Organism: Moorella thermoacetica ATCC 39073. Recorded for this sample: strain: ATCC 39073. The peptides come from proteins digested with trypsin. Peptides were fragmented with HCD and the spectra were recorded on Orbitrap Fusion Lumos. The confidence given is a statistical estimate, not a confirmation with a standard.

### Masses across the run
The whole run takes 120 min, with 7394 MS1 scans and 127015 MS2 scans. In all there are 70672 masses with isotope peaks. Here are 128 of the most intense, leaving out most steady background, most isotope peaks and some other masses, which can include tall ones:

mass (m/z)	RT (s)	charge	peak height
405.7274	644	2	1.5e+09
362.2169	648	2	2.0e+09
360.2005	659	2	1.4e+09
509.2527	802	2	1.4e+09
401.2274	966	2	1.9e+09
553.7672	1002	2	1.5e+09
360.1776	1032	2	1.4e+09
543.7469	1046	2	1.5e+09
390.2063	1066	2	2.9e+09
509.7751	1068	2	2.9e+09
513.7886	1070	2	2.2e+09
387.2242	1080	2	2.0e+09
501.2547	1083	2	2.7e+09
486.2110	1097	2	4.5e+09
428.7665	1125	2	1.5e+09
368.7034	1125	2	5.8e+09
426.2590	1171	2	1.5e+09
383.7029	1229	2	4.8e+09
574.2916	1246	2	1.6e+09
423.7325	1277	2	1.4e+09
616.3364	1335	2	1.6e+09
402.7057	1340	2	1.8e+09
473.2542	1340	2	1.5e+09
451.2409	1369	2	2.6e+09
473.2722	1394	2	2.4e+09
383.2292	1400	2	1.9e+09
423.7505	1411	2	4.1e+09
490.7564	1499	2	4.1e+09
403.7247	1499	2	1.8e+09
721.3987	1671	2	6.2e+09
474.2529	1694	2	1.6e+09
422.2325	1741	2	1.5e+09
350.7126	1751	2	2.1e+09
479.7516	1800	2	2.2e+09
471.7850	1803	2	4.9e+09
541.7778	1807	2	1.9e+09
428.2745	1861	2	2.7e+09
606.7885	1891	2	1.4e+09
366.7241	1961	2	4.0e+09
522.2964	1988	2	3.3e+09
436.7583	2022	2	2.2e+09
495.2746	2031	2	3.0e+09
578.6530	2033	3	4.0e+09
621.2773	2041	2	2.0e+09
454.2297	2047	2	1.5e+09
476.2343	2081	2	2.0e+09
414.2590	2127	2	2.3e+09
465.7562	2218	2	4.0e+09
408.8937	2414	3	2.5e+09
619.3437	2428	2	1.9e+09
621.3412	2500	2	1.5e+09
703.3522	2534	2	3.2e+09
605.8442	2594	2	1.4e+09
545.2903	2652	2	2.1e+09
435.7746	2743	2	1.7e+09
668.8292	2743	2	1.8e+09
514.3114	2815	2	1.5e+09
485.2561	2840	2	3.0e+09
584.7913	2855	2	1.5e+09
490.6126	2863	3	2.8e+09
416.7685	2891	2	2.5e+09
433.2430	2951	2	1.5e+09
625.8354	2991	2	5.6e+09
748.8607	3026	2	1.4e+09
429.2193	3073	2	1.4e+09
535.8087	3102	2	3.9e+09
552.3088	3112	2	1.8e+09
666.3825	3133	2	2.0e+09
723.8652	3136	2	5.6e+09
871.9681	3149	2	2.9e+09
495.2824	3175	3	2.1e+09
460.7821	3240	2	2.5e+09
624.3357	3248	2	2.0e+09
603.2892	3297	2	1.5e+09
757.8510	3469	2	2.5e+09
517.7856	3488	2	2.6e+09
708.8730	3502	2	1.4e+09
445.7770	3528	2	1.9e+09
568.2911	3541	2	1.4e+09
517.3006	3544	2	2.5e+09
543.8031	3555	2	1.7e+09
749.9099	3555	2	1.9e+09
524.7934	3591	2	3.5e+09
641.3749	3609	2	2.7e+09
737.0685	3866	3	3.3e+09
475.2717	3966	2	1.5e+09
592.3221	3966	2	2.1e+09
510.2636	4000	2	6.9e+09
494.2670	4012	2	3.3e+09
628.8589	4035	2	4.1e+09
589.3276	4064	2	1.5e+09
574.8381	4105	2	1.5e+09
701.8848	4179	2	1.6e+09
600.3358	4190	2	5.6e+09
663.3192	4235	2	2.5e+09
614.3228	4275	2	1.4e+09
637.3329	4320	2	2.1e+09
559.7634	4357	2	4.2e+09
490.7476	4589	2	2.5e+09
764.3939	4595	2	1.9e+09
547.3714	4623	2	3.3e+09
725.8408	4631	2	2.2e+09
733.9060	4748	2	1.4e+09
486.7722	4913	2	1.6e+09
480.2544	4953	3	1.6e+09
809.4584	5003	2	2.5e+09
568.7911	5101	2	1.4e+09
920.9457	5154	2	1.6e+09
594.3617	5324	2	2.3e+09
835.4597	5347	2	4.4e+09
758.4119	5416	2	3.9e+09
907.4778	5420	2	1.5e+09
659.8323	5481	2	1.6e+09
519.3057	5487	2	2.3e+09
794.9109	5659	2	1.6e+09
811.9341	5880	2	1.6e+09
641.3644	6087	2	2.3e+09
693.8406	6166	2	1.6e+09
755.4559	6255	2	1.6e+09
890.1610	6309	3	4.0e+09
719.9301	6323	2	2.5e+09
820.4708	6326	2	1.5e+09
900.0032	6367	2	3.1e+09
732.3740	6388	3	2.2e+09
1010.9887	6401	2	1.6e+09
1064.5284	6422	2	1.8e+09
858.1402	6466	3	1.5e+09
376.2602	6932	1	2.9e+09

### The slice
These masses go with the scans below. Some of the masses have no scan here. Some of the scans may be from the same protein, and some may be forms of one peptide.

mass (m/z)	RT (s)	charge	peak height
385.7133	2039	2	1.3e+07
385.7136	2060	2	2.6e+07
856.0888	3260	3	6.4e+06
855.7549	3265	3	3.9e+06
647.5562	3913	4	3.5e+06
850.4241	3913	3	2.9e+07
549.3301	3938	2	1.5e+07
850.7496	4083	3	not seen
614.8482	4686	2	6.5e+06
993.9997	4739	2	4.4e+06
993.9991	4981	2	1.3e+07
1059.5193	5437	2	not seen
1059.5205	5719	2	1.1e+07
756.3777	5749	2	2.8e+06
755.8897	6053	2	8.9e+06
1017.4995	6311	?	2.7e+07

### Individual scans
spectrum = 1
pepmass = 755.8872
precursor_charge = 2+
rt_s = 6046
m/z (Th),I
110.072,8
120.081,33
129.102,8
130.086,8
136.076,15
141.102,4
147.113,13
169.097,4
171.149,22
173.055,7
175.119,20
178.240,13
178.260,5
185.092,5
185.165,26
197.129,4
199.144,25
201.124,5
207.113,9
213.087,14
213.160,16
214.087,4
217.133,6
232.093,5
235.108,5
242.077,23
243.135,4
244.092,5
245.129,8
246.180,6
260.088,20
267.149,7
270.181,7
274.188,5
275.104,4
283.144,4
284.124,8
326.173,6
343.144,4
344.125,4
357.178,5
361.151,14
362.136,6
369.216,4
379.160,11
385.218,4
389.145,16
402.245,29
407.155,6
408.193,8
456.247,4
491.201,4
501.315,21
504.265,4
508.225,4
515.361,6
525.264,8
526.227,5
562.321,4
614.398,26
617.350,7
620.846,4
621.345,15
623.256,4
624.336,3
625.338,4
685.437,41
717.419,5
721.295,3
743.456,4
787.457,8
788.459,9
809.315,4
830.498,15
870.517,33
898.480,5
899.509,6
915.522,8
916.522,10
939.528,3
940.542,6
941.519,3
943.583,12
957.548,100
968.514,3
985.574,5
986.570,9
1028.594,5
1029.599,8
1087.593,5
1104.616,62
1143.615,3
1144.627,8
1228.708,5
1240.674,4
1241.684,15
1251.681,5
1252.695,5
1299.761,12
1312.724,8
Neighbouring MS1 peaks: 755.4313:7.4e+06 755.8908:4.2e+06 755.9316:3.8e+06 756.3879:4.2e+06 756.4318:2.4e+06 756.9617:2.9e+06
Assignment: DGSFFSNAALVGAVR
Probability: 99%
Peaks accounted for: y1 = 175.119, y2 = 274.188, y4 = 402.245, y5 = 501.315, y6 = 614.398, y7 = 685.437, y9 = 870.517, y10 = 957.548, y11 = 1104.616, y12 = 1251.681, b2 = 173.055, b3 = 260.088, b4 = 407.155, y4-17 = 385.218, y10-18 = 939.528, y11-17 = 1087.593, b3-18 = 242.077, b4-18 = 389.145, b8-17 = 809.315, a3 = 232.093, a4 = 379.160, int(LV-28) = 185.165, int(SF-28) = 207.113, int(LV) = 213.160, int(SF) = 235.108, imm F = 120.081, y12 iso1 = 1252.695
Probably co-isolated: VVAPDIQAVLEEVK (2+, m/z 755.43): y1 = 147.113, b2 = 199.144, y2 = 246.180, b3 = 270.181, y4 = 504.265, y5 = 617.350, y7 = 787.457, y9 = 1028.594, y11 = 1240.674

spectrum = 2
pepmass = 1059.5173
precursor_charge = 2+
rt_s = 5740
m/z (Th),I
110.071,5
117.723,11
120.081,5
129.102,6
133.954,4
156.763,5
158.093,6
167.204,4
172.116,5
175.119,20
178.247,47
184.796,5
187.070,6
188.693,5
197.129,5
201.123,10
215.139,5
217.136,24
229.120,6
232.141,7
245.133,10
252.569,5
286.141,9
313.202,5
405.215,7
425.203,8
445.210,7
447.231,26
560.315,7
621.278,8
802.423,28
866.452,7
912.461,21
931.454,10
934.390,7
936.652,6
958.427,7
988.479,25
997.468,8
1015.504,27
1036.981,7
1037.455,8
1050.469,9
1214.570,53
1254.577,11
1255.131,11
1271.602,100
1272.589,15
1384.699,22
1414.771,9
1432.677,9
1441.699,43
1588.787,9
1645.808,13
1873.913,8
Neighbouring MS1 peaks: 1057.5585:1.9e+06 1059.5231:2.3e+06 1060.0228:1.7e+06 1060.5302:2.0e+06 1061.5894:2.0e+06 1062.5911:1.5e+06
Assignment: MILDGFGLGPEGEGNAISQGR
Probability: 99%
Peaks accounted for: y1 = 175.119, y2 = 232.141, y4 = 447.231, y5 = 560.315, y8 = 802.423, y9 = 931.454, y10 = 988.479, y12 = 1214.570, y13 = 1271.602, y14 = 1384.699, y15 = 1441.699, y16 = 1588.787, y17 = 1645.808, y19 = 1873.913, b2 = 245.133, y1-17 = 158.093, y13-17 = 1254.577, a2 = 217.136, int(EG) = 187.070, int(IS) = 201.123, int(LD) = 229.120, int(LDG) = 286.141, imm F = 120.081

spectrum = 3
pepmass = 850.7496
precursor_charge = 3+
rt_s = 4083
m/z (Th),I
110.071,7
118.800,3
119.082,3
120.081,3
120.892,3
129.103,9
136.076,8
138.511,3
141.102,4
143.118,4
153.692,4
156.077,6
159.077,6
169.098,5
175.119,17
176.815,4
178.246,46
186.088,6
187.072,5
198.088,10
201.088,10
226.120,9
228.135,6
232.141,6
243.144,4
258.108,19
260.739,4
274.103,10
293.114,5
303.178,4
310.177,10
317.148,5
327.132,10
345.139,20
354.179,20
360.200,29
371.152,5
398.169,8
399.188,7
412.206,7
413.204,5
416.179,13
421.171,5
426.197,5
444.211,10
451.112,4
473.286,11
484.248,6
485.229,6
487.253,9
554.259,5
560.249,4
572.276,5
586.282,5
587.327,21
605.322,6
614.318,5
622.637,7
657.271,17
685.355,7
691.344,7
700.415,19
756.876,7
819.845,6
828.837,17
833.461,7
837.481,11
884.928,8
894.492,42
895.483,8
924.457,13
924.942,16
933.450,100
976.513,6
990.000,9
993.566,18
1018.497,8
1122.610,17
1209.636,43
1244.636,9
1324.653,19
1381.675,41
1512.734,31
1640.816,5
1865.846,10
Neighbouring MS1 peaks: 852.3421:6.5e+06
Assignment: ASGEAVGLPAGQMGN(deam)SEVGHLNIGAGR
Probability: 99%
Peaks accounted for: y1 = 175.119, y2 = 232.141, y3 = 303.178, y4 = 360.200, y5 = 473.286, y6 = 587.327, y7 = 700.415, y8 = 837.481, y9 = 894.492, y10 = 993.566, y11 = 1122.610, y12 = 1209.636, y12^2 = 605.322, y13 = 1324.653, y14 = 1381.675, y14^2 = 691.344, y15 = 1512.734, y15^2 = 756.876, y18^2 = 884.928, y19^2 = 933.450, y20^2 = 990.000, y21^2 = 1018.497, b2 = 159.077, b4 = 345.139, b5 = 416.179, b7 = 572.276, b8 = 685.355, y19-18^2 = 924.457, y19-17^2 = 924.942, b3-18 = 198.088, b4-18 = 327.132, b5-18 = 398.169, b7-18 = 554.259, a4 = 317.148, int(PA-28) = 141.102, int(PA) = 169.098, int(GQ) = 186.088, int(GE) = 187.072, int(EA) = 201.088, int(PAG) = 226.120, int(LN) = 228.135, int(GEA) = 258.108, int(SGE) = 274.103, int(PAGQ) = 354.179, imm H = 110.071

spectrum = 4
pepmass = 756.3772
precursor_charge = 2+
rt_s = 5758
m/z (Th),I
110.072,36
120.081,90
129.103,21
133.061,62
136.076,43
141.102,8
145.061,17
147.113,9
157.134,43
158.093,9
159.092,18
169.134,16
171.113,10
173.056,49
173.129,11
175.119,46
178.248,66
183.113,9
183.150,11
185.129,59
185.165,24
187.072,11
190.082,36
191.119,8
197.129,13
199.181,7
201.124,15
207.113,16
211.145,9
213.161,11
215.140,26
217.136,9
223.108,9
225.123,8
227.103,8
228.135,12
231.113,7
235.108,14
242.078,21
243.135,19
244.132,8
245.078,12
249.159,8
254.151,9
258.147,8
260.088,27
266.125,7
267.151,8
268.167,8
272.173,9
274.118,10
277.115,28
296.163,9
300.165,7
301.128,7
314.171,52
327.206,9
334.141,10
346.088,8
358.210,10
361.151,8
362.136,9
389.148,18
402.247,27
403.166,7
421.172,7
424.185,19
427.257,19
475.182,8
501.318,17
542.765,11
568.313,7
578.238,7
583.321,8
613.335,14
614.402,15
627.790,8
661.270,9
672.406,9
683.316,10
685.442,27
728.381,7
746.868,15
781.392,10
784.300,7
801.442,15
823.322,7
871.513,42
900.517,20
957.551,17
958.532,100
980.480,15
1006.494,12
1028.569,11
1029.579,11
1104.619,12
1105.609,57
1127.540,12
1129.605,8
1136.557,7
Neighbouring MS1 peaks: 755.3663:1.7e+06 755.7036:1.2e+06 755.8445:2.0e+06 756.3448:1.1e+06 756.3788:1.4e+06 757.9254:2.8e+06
Relative to scan 1, this peptide measures about 0.98 Da heavier. Recurring here: that scan's b2, b3, y1, y4, y5, y6 and y7. Shifted by that mass: that scan's y9 to 871.513, y10 to 958.532, y11 to 1105.609.
Assignment: DGSFFSN(deam)AALVGAVR
Probability: 95%
Peaks accounted for: y1 = 175.119, y4 = 402.247, y5 = 501.318, y6 = 614.402, y7 = 685.442, y9 = 871.513, y10 = 958.532, y11 = 1105.609, b2 = 173.056, b3 = 260.088, y1-17 = 158.093, b3-18 = 242.078, b4-18 = 389.148, a2 = 145.061, int(VGA) = 228.135, int(VGAV) = 327.206, int(FSN(deam)A) = 421.172, imm F = 120.081

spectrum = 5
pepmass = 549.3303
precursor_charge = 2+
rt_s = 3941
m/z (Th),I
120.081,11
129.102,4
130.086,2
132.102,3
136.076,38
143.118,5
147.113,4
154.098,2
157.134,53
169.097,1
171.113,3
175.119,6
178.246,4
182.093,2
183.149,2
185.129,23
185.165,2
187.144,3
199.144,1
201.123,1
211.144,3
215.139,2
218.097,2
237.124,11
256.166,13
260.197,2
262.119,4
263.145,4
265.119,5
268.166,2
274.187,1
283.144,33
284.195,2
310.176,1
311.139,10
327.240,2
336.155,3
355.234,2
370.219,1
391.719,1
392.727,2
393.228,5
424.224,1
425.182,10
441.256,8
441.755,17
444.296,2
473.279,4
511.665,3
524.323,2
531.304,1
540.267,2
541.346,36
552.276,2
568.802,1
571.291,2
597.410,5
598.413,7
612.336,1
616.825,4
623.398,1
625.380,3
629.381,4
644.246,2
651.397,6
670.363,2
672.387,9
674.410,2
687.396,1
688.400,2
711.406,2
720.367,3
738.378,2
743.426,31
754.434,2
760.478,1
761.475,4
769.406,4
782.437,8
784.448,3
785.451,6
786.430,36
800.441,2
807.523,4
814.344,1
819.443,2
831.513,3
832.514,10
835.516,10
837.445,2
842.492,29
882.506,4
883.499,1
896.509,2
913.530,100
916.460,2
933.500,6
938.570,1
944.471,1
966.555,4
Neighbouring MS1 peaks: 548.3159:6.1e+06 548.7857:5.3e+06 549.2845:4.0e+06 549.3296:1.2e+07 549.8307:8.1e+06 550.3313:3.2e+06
Assignment: AIAVNRPLML
Probability: 99%
Peaks accounted for: y1 = 132.102, y2 = 263.145, y4 = 473.279, y5 = 629.381, y6 = 743.426, y7 = 842.492, y8 = 913.530, b2 = 185.129, b3 = 256.166, b4 = 355.234, b6 = 625.380, b8 = 835.516, b9 = 966.555, y8-17 = 896.509, a2 = 157.134, a4 = 327.240, a8 = 807.523, int(IAV) = 284.195, int(VNR) = 370.219, int(AVNR) = 441.256

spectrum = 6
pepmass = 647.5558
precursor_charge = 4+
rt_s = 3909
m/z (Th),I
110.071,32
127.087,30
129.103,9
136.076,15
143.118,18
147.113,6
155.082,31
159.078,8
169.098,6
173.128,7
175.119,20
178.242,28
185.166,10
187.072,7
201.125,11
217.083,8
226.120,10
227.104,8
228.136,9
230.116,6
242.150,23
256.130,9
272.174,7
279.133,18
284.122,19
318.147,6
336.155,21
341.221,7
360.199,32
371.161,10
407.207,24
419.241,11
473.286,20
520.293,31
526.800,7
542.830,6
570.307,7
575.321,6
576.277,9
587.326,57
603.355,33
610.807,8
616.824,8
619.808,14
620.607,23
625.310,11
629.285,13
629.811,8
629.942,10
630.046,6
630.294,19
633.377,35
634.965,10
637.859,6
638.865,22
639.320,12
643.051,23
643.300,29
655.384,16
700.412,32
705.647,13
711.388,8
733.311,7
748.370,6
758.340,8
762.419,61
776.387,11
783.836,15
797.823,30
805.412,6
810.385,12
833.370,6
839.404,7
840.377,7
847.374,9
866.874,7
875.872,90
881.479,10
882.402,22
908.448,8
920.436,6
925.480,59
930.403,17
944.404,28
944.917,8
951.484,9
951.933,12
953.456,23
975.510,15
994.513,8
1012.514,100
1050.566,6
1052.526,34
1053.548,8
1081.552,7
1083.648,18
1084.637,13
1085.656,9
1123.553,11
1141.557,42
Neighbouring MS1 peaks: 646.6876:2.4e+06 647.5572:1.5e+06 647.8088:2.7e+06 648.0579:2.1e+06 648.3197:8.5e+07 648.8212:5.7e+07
Assignment: ASGEAVGLPAGQMGNSEVGHLNIGAGR plus a calcium ion in place of two protons (+37.947 Da), site not determined
Probability: 40%
Peaks accounted for: y1 = 175.119, y4 = 360.199, y5 = 473.286, y6 = 587.326, y7 = 700.412, y8^2 = 419.241, y19^2 = 951.933, y19^3 = 634.965, y23^3 = 748.370, y25^3 = 810.385, y26^3 = 839.404, b2 = 159.078, b20^2 = 944.404, y6-17 = 570.307, prec-18^4 = 643.051, prec-17^4 = 643.300, int(PAG) = 226.120, int(AVG) = 228.136, int(IGA) = 242.150, int(LNI) = 341.221, imm H = 110.071

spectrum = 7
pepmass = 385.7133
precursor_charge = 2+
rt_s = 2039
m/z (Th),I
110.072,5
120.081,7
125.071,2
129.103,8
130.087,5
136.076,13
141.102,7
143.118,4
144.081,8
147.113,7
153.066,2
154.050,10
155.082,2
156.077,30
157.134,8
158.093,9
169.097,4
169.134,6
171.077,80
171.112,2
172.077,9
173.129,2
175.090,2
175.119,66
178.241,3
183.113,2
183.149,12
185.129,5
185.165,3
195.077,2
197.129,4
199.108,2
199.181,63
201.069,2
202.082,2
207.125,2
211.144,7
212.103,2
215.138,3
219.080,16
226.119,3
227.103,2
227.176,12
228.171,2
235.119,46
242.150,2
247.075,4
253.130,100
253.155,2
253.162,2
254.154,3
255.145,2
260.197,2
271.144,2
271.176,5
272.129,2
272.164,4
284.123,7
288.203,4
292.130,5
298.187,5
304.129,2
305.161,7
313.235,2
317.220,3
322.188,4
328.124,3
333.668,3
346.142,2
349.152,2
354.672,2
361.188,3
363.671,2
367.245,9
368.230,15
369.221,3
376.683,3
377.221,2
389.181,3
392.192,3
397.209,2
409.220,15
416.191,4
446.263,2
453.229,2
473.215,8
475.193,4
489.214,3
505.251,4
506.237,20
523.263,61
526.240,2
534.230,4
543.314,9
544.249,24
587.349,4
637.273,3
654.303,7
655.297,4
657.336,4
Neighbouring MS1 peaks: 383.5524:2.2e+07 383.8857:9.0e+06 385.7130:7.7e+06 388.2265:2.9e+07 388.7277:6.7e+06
Assignment: LLAGYPH
Probability: 99%
Peaks accounted for: y1 = 156.077, y2 = 253.130, y3 = 416.191, y4 = 473.215, y5 = 544.249, y6 = 657.336, b2 = 227.176, y2-18 = 235.119, a2 = 199.181, int(LAG) = 242.150, int(AGY) = 292.130, int(AGYP) = 389.181, imm H = 110.072, imm Y = 136.076

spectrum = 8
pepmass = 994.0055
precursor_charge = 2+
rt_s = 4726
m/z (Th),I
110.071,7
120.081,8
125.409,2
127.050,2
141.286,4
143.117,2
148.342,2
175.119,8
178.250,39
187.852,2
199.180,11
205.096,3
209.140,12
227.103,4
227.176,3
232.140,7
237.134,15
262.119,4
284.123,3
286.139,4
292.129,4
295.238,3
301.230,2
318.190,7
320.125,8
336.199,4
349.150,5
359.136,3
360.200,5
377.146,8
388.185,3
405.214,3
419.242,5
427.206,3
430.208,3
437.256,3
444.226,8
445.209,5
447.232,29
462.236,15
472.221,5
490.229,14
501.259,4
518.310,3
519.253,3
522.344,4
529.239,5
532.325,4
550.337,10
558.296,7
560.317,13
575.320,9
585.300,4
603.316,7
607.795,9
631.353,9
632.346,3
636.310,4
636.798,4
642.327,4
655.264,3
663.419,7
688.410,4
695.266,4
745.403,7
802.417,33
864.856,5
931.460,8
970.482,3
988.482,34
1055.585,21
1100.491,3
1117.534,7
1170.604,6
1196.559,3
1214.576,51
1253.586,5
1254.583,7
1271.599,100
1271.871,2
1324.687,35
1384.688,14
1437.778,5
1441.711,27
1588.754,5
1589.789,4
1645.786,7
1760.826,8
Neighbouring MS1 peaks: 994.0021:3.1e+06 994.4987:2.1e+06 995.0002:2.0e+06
Against scan 2, the neutral mass is about 131.02 Da lighter. Shared peaks include that scan's y8, y9, y10, y12, y13, y14, y15 and y17.
Assignment: ILDGFGLGPEGEGNAISQGR
Probability: 90%
Peaks accounted for: y1 = 175.119, y2 = 232.140, y3 = 360.200, y4 = 447.232, y5 = 560.317, y6 = 631.353, y7 = 745.403, y8 = 802.417, y9 = 931.460, y10 = 988.482, y11 = 1117.534, y12 = 1214.576, y12^2 = 607.795, y13 = 1271.599, y13^2 = 636.310, y14 = 1384.688, y15 = 1441.711, y17 = 1645.786, y18 = 1760.826, b2 = 227.176, b6 = 603.316, y4-17 = 430.208, y10-18 = 970.482, y11-17 = 1100.491, y12-18 = 1196.559, y13-18 = 1253.586, y13-17 = 1254.583, b6-18 = 585.300, a2 = 199.180, a6 = 575.320, int(GF) = 205.096, int(PE) = 227.103, int(GFG) = 262.119, int(GPE) = 284.123, int(LDG) = 286.139, int(DGF) = 320.125, int(DGFG) = 377.146, imm F = 120.081

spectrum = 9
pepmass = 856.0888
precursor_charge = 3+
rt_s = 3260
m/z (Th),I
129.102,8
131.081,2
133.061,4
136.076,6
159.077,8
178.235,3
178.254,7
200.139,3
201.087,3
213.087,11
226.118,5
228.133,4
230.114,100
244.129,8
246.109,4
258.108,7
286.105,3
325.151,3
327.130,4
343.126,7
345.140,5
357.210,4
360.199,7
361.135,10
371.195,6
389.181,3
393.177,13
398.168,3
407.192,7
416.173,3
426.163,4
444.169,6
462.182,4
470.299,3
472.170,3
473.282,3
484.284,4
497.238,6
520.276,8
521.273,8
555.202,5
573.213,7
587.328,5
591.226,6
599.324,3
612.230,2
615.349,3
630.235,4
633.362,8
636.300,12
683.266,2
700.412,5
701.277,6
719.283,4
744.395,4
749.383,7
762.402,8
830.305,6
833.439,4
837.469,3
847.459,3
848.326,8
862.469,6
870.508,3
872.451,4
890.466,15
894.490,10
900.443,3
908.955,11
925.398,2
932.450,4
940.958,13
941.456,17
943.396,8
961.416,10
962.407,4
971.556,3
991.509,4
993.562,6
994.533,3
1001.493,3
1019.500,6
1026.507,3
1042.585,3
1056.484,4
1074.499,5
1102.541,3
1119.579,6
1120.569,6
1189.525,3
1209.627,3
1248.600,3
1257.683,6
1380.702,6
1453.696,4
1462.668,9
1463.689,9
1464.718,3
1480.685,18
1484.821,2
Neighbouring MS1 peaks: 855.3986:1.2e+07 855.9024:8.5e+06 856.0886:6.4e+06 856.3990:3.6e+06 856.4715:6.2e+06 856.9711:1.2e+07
Assignment: ASGEAVGLPAGQM(ox)GNSEVGHLNIGAGR isolated at M+1
Probability: 98%
Peaks accounted for: y4 = 360.199, y5 = 473.282, y6 = 587.328, y7 = 700.412, y8 = 837.469, y9 = 894.490, y10 = 993.562, y12 = 1209.627, y14 = 1380.702, y19^2 = 940.958, b2 = 159.077, b4 = 345.140, b5 = 416.173, y19-64^2 = 908.955, y19-17^2 = 932.450, y23-17^2 = 1102.541, b4-18 = 327.130, b5-18 = 398.168, b6-18 = 497.238, a2 = 131.081, y19^2 iso1 = 941.456

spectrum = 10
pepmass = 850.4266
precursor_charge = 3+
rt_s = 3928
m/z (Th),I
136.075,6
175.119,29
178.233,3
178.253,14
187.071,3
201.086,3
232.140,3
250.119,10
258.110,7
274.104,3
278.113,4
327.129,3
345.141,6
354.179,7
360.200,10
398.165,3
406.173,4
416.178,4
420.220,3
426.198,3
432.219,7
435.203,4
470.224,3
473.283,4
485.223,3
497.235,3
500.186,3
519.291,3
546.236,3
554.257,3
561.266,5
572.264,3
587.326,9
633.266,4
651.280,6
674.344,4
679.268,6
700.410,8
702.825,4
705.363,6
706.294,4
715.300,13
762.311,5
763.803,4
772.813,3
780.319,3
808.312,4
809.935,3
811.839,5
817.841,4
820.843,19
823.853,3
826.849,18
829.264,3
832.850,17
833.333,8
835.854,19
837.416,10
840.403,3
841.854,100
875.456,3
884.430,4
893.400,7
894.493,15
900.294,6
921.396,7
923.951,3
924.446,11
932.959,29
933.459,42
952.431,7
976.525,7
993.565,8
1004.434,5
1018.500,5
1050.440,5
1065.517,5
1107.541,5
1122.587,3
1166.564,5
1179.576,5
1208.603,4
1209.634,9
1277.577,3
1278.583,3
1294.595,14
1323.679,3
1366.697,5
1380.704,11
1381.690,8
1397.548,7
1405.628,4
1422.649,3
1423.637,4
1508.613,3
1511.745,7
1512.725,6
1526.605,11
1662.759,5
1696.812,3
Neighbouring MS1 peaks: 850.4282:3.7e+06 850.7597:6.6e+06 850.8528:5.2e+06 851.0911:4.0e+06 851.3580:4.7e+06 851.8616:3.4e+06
Compared with scan 3, the neutral mass is about 0.97 Da lighter. Shared peaks include that scan's y2, y4, y5, y6, y7, y9, y10 and y12. Moved by the same mass, divided by the ion's charge: that scan's y13 to 1323.679, y14 to 1380.704, y15 to 1511.745, y18^2 to 884.430, y19^2 to 932.959.
Assignment: ASGEAVGLPAGQMGNSEVGHLNIGAGR
Probability: 99%
Peaks accounted for: y1 = 175.119, y2 = 232.140, y4 = 360.200, y5 = 473.283, y6 = 587.326, y7 = 700.410, y9 = 894.493, y10 = 993.565, y12 = 1209.634, y13 = 1323.679, y14 = 1380.704, y15 = 1511.745, y17 = 1696.812, y18^2 = 884.430, y19^2 = 932.959, b4 = 345.141, b5 = 416.178, b7 = 572.264, y10-17 = 976.525, y17-17^2 = 840.403, y19-18^2 = 923.951, y19-17^2 = 924.446, b4-18 = 327.129, b5-18 = 398.165, b6-18 = 497.235, b7-18 = 554.257, int(GEA) = 258.110, int(SGE) = 274.104, int(PAGQ) = 354.179, y19^2 iso1 = 933.459
Probably co-isolated: NYQDNLDYLEAGER (2+, m/z 850.38): b2 = 278.113, b3 = 406.173, y4 = 432.219, y5 = 561.266, y6 = 674.344, y7 = 837.416, y9 = 1065.517, y11 = 1294.595, y12 = 1422.649

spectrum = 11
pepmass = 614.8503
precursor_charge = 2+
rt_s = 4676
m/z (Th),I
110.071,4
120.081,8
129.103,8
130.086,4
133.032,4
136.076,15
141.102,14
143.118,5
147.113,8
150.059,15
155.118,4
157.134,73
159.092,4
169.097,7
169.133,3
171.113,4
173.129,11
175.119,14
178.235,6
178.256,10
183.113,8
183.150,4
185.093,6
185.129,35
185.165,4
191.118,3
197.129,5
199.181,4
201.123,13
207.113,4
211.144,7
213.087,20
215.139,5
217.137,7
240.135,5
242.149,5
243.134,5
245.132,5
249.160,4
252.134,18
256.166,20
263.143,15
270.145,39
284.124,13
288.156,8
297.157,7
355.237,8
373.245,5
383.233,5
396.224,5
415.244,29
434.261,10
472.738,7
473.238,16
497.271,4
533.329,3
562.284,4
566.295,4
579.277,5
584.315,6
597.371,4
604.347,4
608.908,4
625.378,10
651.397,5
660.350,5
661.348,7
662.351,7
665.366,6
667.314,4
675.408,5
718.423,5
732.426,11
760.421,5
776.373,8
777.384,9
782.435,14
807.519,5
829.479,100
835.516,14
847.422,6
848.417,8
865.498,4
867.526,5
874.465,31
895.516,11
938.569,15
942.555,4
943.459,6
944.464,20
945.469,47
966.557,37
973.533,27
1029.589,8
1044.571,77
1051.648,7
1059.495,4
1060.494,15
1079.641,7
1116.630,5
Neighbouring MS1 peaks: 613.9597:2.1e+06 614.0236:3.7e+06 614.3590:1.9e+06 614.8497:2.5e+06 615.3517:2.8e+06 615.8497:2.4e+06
Against scan 5, the neutral mass is about 131.04 Da heavier. The peaks in common include scan 5's b2, b3, b4, b6, b8 and b9. Shifted by that mass: that scan's y1 to 263.143 (y2 here), y5 to 760.421 (y6 here), y6 to 874.465 (y7 here), y7 to 973.533 (y8 here), y8 to 1044.571 (y9 here).
Assignment: AIAVNRPLMLM
Probability: 99%
Peaks accounted for: y1 = 150.059, y2 = 263.143, y6 = 760.421, y7 = 874.465, y8 = 973.533, y9 = 1044.571, b2 = 185.129, b3 = 256.166, b4 = 355.237, b6 = 625.378, b8 = 835.516, b9 = 966.557, b10 = 1079.641, y2-18 = 245.132, a2 = 157.134, a8 = 807.519, a10 = 1051.648

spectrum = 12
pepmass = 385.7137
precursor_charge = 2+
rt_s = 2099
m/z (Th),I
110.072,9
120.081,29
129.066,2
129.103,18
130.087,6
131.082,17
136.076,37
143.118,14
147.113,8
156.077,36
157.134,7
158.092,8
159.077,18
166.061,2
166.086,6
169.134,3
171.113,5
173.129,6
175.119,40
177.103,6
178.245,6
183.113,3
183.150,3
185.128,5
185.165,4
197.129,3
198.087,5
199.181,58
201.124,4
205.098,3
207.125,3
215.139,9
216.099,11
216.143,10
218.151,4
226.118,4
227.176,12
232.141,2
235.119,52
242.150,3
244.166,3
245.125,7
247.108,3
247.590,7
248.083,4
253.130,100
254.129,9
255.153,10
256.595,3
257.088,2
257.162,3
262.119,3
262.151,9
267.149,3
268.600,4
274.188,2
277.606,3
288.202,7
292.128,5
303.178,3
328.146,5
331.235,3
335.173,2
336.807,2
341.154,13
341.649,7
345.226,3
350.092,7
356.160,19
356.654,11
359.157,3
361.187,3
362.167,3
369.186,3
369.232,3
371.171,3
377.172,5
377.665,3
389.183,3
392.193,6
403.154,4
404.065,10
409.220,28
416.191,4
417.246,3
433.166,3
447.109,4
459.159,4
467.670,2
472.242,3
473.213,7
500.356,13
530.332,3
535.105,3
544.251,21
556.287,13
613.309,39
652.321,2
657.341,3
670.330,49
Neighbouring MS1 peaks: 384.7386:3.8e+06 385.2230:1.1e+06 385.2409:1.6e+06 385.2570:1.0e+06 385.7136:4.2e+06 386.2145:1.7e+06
Same precursor as scan 7. Recurring here: scan 7's b2, y1, y2, y3, y4, y5 and y6.
Assignment: LLAGYPH
Probability: 99%
Peaks accounted for: y1 = 156.077, y2 = 253.130, y3 = 416.191, y4 = 473.213, y5 = 544.251, y6 = 657.341, b2 = 227.176, y2-18 = 235.119, a2 = 199.181, int(LAG) = 242.150, int(AGY) = 292.128, int(AGYP) = 389.183, imm H = 110.072, imm Y = 136.076

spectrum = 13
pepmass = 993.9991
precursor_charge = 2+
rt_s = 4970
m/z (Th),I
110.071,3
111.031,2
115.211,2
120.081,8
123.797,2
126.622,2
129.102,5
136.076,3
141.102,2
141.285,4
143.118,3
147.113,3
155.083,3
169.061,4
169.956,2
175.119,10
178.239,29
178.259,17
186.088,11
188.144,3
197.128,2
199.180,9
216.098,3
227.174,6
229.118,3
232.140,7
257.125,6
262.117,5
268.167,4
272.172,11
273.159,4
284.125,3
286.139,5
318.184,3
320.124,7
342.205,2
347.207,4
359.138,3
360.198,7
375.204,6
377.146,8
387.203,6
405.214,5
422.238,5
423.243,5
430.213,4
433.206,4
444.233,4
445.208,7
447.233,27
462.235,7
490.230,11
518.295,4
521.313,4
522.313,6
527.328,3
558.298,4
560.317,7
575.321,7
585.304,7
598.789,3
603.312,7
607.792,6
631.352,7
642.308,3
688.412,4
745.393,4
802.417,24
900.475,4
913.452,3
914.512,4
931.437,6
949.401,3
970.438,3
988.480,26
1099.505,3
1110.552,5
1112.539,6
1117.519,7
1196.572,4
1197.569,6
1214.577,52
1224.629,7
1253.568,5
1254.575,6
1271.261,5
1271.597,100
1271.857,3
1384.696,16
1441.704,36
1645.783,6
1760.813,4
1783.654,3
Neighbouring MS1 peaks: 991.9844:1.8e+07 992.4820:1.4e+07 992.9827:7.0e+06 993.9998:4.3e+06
The same precursor as scan 8, but 4 min later. Shared peaks include that scan's y11, y12, y12^2, y13, y14, y15, y17 and y18.
Assignment: ILDGFGLGPEGEGNAISQGR
Probability: 99%
Peaks accounted for: y1 = 175.119, y2 = 232.140, y3 = 360.198, y4 = 447.233, y5 = 560.317, y6 = 631.352, y7 = 745.393, y8 = 802.417, y10 = 988.480, y11 = 1117.519, y12 = 1214.577, y12^2 = 607.792, y13 = 1271.597, y14 = 1384.696, y15 = 1441.704, y17 = 1645.783, y18 = 1760.813, b2 = 227.174, b3 = 342.205, b6 = 603.312, y9-18 = 913.452, y11-18 = 1099.505, y12-18 = 1196.572, y12-18^2 = 598.789, y13-17 = 1254.575, b6-18 = 585.304, a2 = 199.180, a6 = 575.321, int(GP) = 155.083, int(NA) = 186.088, int(SQ) = 216.098, int(LD) = 229.118, int(GFG) = 262.117, int(LGP) = 268.167, int(GPE) = 284.125, int(LDG) = 286.139, int(DGF) = 320.124, int(GFGL) = 375.204, int(DGFG) = 377.146, int(LDGF) = 433.206, imm F = 120.081

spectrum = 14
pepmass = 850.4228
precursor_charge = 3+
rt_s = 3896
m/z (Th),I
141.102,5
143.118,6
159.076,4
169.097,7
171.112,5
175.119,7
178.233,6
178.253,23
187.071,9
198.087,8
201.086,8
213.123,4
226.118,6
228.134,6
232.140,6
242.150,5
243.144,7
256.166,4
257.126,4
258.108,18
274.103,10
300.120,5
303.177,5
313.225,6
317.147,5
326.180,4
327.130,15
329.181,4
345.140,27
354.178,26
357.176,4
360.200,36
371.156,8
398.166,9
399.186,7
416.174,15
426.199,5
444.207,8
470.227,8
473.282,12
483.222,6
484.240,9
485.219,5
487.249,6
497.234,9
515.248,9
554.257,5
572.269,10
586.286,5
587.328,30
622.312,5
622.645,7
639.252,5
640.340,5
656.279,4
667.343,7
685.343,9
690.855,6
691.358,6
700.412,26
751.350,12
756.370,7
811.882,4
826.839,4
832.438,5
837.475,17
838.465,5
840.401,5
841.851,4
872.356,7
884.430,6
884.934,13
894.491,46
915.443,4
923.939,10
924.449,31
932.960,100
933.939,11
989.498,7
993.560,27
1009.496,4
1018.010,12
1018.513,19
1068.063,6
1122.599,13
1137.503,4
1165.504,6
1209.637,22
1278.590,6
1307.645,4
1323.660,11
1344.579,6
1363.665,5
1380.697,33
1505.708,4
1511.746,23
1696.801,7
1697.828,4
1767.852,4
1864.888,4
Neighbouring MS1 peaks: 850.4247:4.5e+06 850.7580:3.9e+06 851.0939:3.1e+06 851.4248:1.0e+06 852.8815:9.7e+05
Same precursor as scan 10. Shared peaks include scan 10's y10, y12, y13, y14, y15, y17, y18^2 and y19^2.
Assignment: ASGEAVGLPAGQMGNSEVGHLNIGAGR
Probability: 99%
Peaks accounted for: y1 = 175.119, y2 = 232.140, y3 = 303.177, y4 = 360.200, y5 = 473.282, y6 = 587.328, y7 = 700.412, y8 = 837.475, y9 = 894.491, y10 = 993.560, y11 = 1122.599, y12 = 1209.637, y13 = 1323.660, y14 = 1380.697, y14^2 = 690.855, y15 = 1511.746, y15^2 = 756.370, y17 = 1696.801, y18 = 1767.852, y18^2 = 884.430, y19 = 1864.888, y19^2 = 932.960, y20^2 = 989.498, y21^2 = 1018.010, b2 = 159.076, b4 = 345.140, b5 = 416.174, b6 = 515.248, b7 = 572.269, b8 = 685.343, y14-17 = 1363.665, y16-17^2 = 811.882, y17-17^2 = 840.401, y19-18^2 = 923.939, y19-17^2 = 924.449, y21-17^2 = 1009.496, b3-18 = 198.087, b4-18 = 327.130, b5-18 = 398.166, b6-18 = 497.234, b7-18 = 554.257, b8-18 = 667.343, a4 = 317.147, a6 = 487.249, int(PA-28) = 141.102, int(AV-28) = 143.118, int(PA) = 169.097, int(AV) = 171.112, int(GE) = 187.071, int(EA) = 201.086, int(PAG) = 226.118, int(LN) = 228.134, int(IGA) = 242.150, int(AGQ) = 257.126, int(GEA) = 258.108, int(SGE) = 274.103, int(PAGQ) = 354.178, int(GEAV) = 357.176, int(PAGQM) = 485.219, y14^2 iso1 = 691.358, y18^2 iso1 = 884.934, y21^2 iso1 = 1018.513

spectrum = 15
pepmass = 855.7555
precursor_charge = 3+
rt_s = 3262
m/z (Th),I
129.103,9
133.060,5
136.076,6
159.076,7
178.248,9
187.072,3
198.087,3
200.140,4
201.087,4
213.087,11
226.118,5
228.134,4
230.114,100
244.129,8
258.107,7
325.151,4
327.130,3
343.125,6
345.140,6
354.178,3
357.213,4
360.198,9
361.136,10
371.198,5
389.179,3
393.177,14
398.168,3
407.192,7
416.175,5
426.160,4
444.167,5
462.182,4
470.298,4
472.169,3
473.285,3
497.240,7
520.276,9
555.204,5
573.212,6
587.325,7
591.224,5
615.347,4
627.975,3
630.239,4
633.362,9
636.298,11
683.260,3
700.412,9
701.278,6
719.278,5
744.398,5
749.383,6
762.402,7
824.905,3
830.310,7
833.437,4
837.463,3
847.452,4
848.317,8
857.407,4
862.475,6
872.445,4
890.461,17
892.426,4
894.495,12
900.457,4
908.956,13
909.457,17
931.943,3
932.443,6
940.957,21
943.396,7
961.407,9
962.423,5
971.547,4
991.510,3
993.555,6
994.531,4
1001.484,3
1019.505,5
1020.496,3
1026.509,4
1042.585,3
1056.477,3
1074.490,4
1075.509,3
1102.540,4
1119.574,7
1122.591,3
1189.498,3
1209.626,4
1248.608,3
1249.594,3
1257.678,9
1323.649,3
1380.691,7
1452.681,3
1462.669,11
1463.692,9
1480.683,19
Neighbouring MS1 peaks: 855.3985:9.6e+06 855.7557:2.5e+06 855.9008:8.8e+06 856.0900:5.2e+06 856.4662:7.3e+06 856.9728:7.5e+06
Against scan 10, the neutral mass is about 15.99 Da heavier. Recurring here: scan 10's y4, y5, y6, y7, y9, y10, y12 and y14. Moved by the same mass, divided by the ion's charge: scan 10's y18^2 to 892.426, y19^2 to 940.957.
Assignment: ASGEAVGLPAGQM(ox)GNSEVGHLNIGAGR
Probability: 99%
Peaks accounted for: y4 = 360.198, y5 = 473.285, y6 = 587.325, y7 = 700.412, y8 = 837.463, y9 = 894.495, y10 = 993.555, y11 = 1122.591, y12 = 1209.626, y14 = 1380.691, y18^2 = 892.426, y19^2 = 940.957, b2 = 159.076, b4 = 345.140, b5 = 416.175, y19-64^2 = 908.956, y19-18^2 = 931.943, y19-17^2 = 932.443, y23-17^2 = 1102.540, b3-18 = 198.087, b4-18 = 327.130, b5-18 = 398.168, b6-18 = 497.240, b12-18 = 1020.496, y19-64^2 iso1 = 909.457

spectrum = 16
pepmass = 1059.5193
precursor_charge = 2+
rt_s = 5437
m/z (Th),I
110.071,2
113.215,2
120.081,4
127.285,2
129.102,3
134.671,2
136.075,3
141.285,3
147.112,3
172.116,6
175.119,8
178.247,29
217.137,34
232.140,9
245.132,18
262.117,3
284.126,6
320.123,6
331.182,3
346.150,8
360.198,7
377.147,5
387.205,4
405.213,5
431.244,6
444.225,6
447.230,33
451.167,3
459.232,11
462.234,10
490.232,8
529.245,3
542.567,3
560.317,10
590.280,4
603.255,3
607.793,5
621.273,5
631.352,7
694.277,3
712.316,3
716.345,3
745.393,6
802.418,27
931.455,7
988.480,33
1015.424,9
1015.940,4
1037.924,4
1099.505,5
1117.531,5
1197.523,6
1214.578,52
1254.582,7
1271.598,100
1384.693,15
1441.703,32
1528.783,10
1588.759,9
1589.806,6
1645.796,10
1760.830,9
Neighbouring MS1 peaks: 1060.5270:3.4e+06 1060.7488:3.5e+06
Same precursor as scan 2, but 5 min earlier. The peaks in common include that scan's y9, y10, y12, y13, y14, y15, y16 and y17.
Assignment: MILDGFGLGPEGEGNAISQGR
Probability: 99%
Peaks accounted for: y1 = 175.119, y2 = 232.140, y3 = 360.198, y4 = 447.230, y5 = 560.317, y6 = 631.352, y7 = 745.393, y8 = 802.418, y9 = 931.455, y10 = 988.480, y11 = 1117.531, y12 = 1214.578, y12^2 = 607.793, y13 = 1271.598, y14 = 1384.693, y15 = 1441.703, y16 = 1588.759, y17 = 1645.796, y18 = 1760.830, b2 = 245.132, y11-18 = 1099.505, y13-17 = 1254.582, b7-18 = 716.345, a2 = 217.137, int(GFG) = 262.117, int(GPE) = 284.126, int(DGF) = 320.123, int(DGFG) = 377.147, imm F = 120.081

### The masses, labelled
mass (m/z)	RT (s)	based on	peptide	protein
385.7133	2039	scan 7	LLAGYPH	gpmI
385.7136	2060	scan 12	LLAGYPH	gpmI
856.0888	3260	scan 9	ASGEAVGLPAGQM(ox)GNSEVGHLNIGAGR isolated at M+1	gpmI
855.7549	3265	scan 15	ASGEAVGLPAGQM(ox)GNSEVGHLNIGAGR	gpmI
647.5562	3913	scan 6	ASGEAVGLPAGQMGNSEVGHLNIGAGR plus a calcium ion in place of two protons (+37.947 Da), site not determined (only a guess)	gpmI, if the peptide is right
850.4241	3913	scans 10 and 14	ASGEAVGLPAGQMGNSEVGHLNIGAGR	gpmI
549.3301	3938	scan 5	AIAVNRPLML	gpmI
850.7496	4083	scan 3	ASGEAVGLPAGQMGN(deam)SEVGHLNIGAGR	gpmI
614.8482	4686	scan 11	AIAVNRPLMLM	gpmI
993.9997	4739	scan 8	ILDGFGLGPEGEGNAISQGR	gpmI
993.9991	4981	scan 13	ILDGFGLGPEGEGNAISQGR	gpmI
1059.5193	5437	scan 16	MILDGFGLGPEGEGNAISQGR	gpmI
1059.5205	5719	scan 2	MILDGFGLGPEGEGNAISQGR	gpmI
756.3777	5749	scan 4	DGSFFSN(deam)AALVGAVR	gpmI
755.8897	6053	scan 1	DGSFFSNAALVGAVR	gpmI
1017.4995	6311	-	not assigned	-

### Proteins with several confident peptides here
- Scans 1, 2, 3, 4, 5, 7, 8, 9, 10, 11, 12, 13, 14, 15 and 16: 7 peptides of 2,3-bisphosphoglycerate-independent phosphoglycerate mutase (gpmI, Q2RLT9). These scans cover residues 2-32, 39-45, 50-76 and 91-105 of its 513 residues. Scan 6 may belong here too.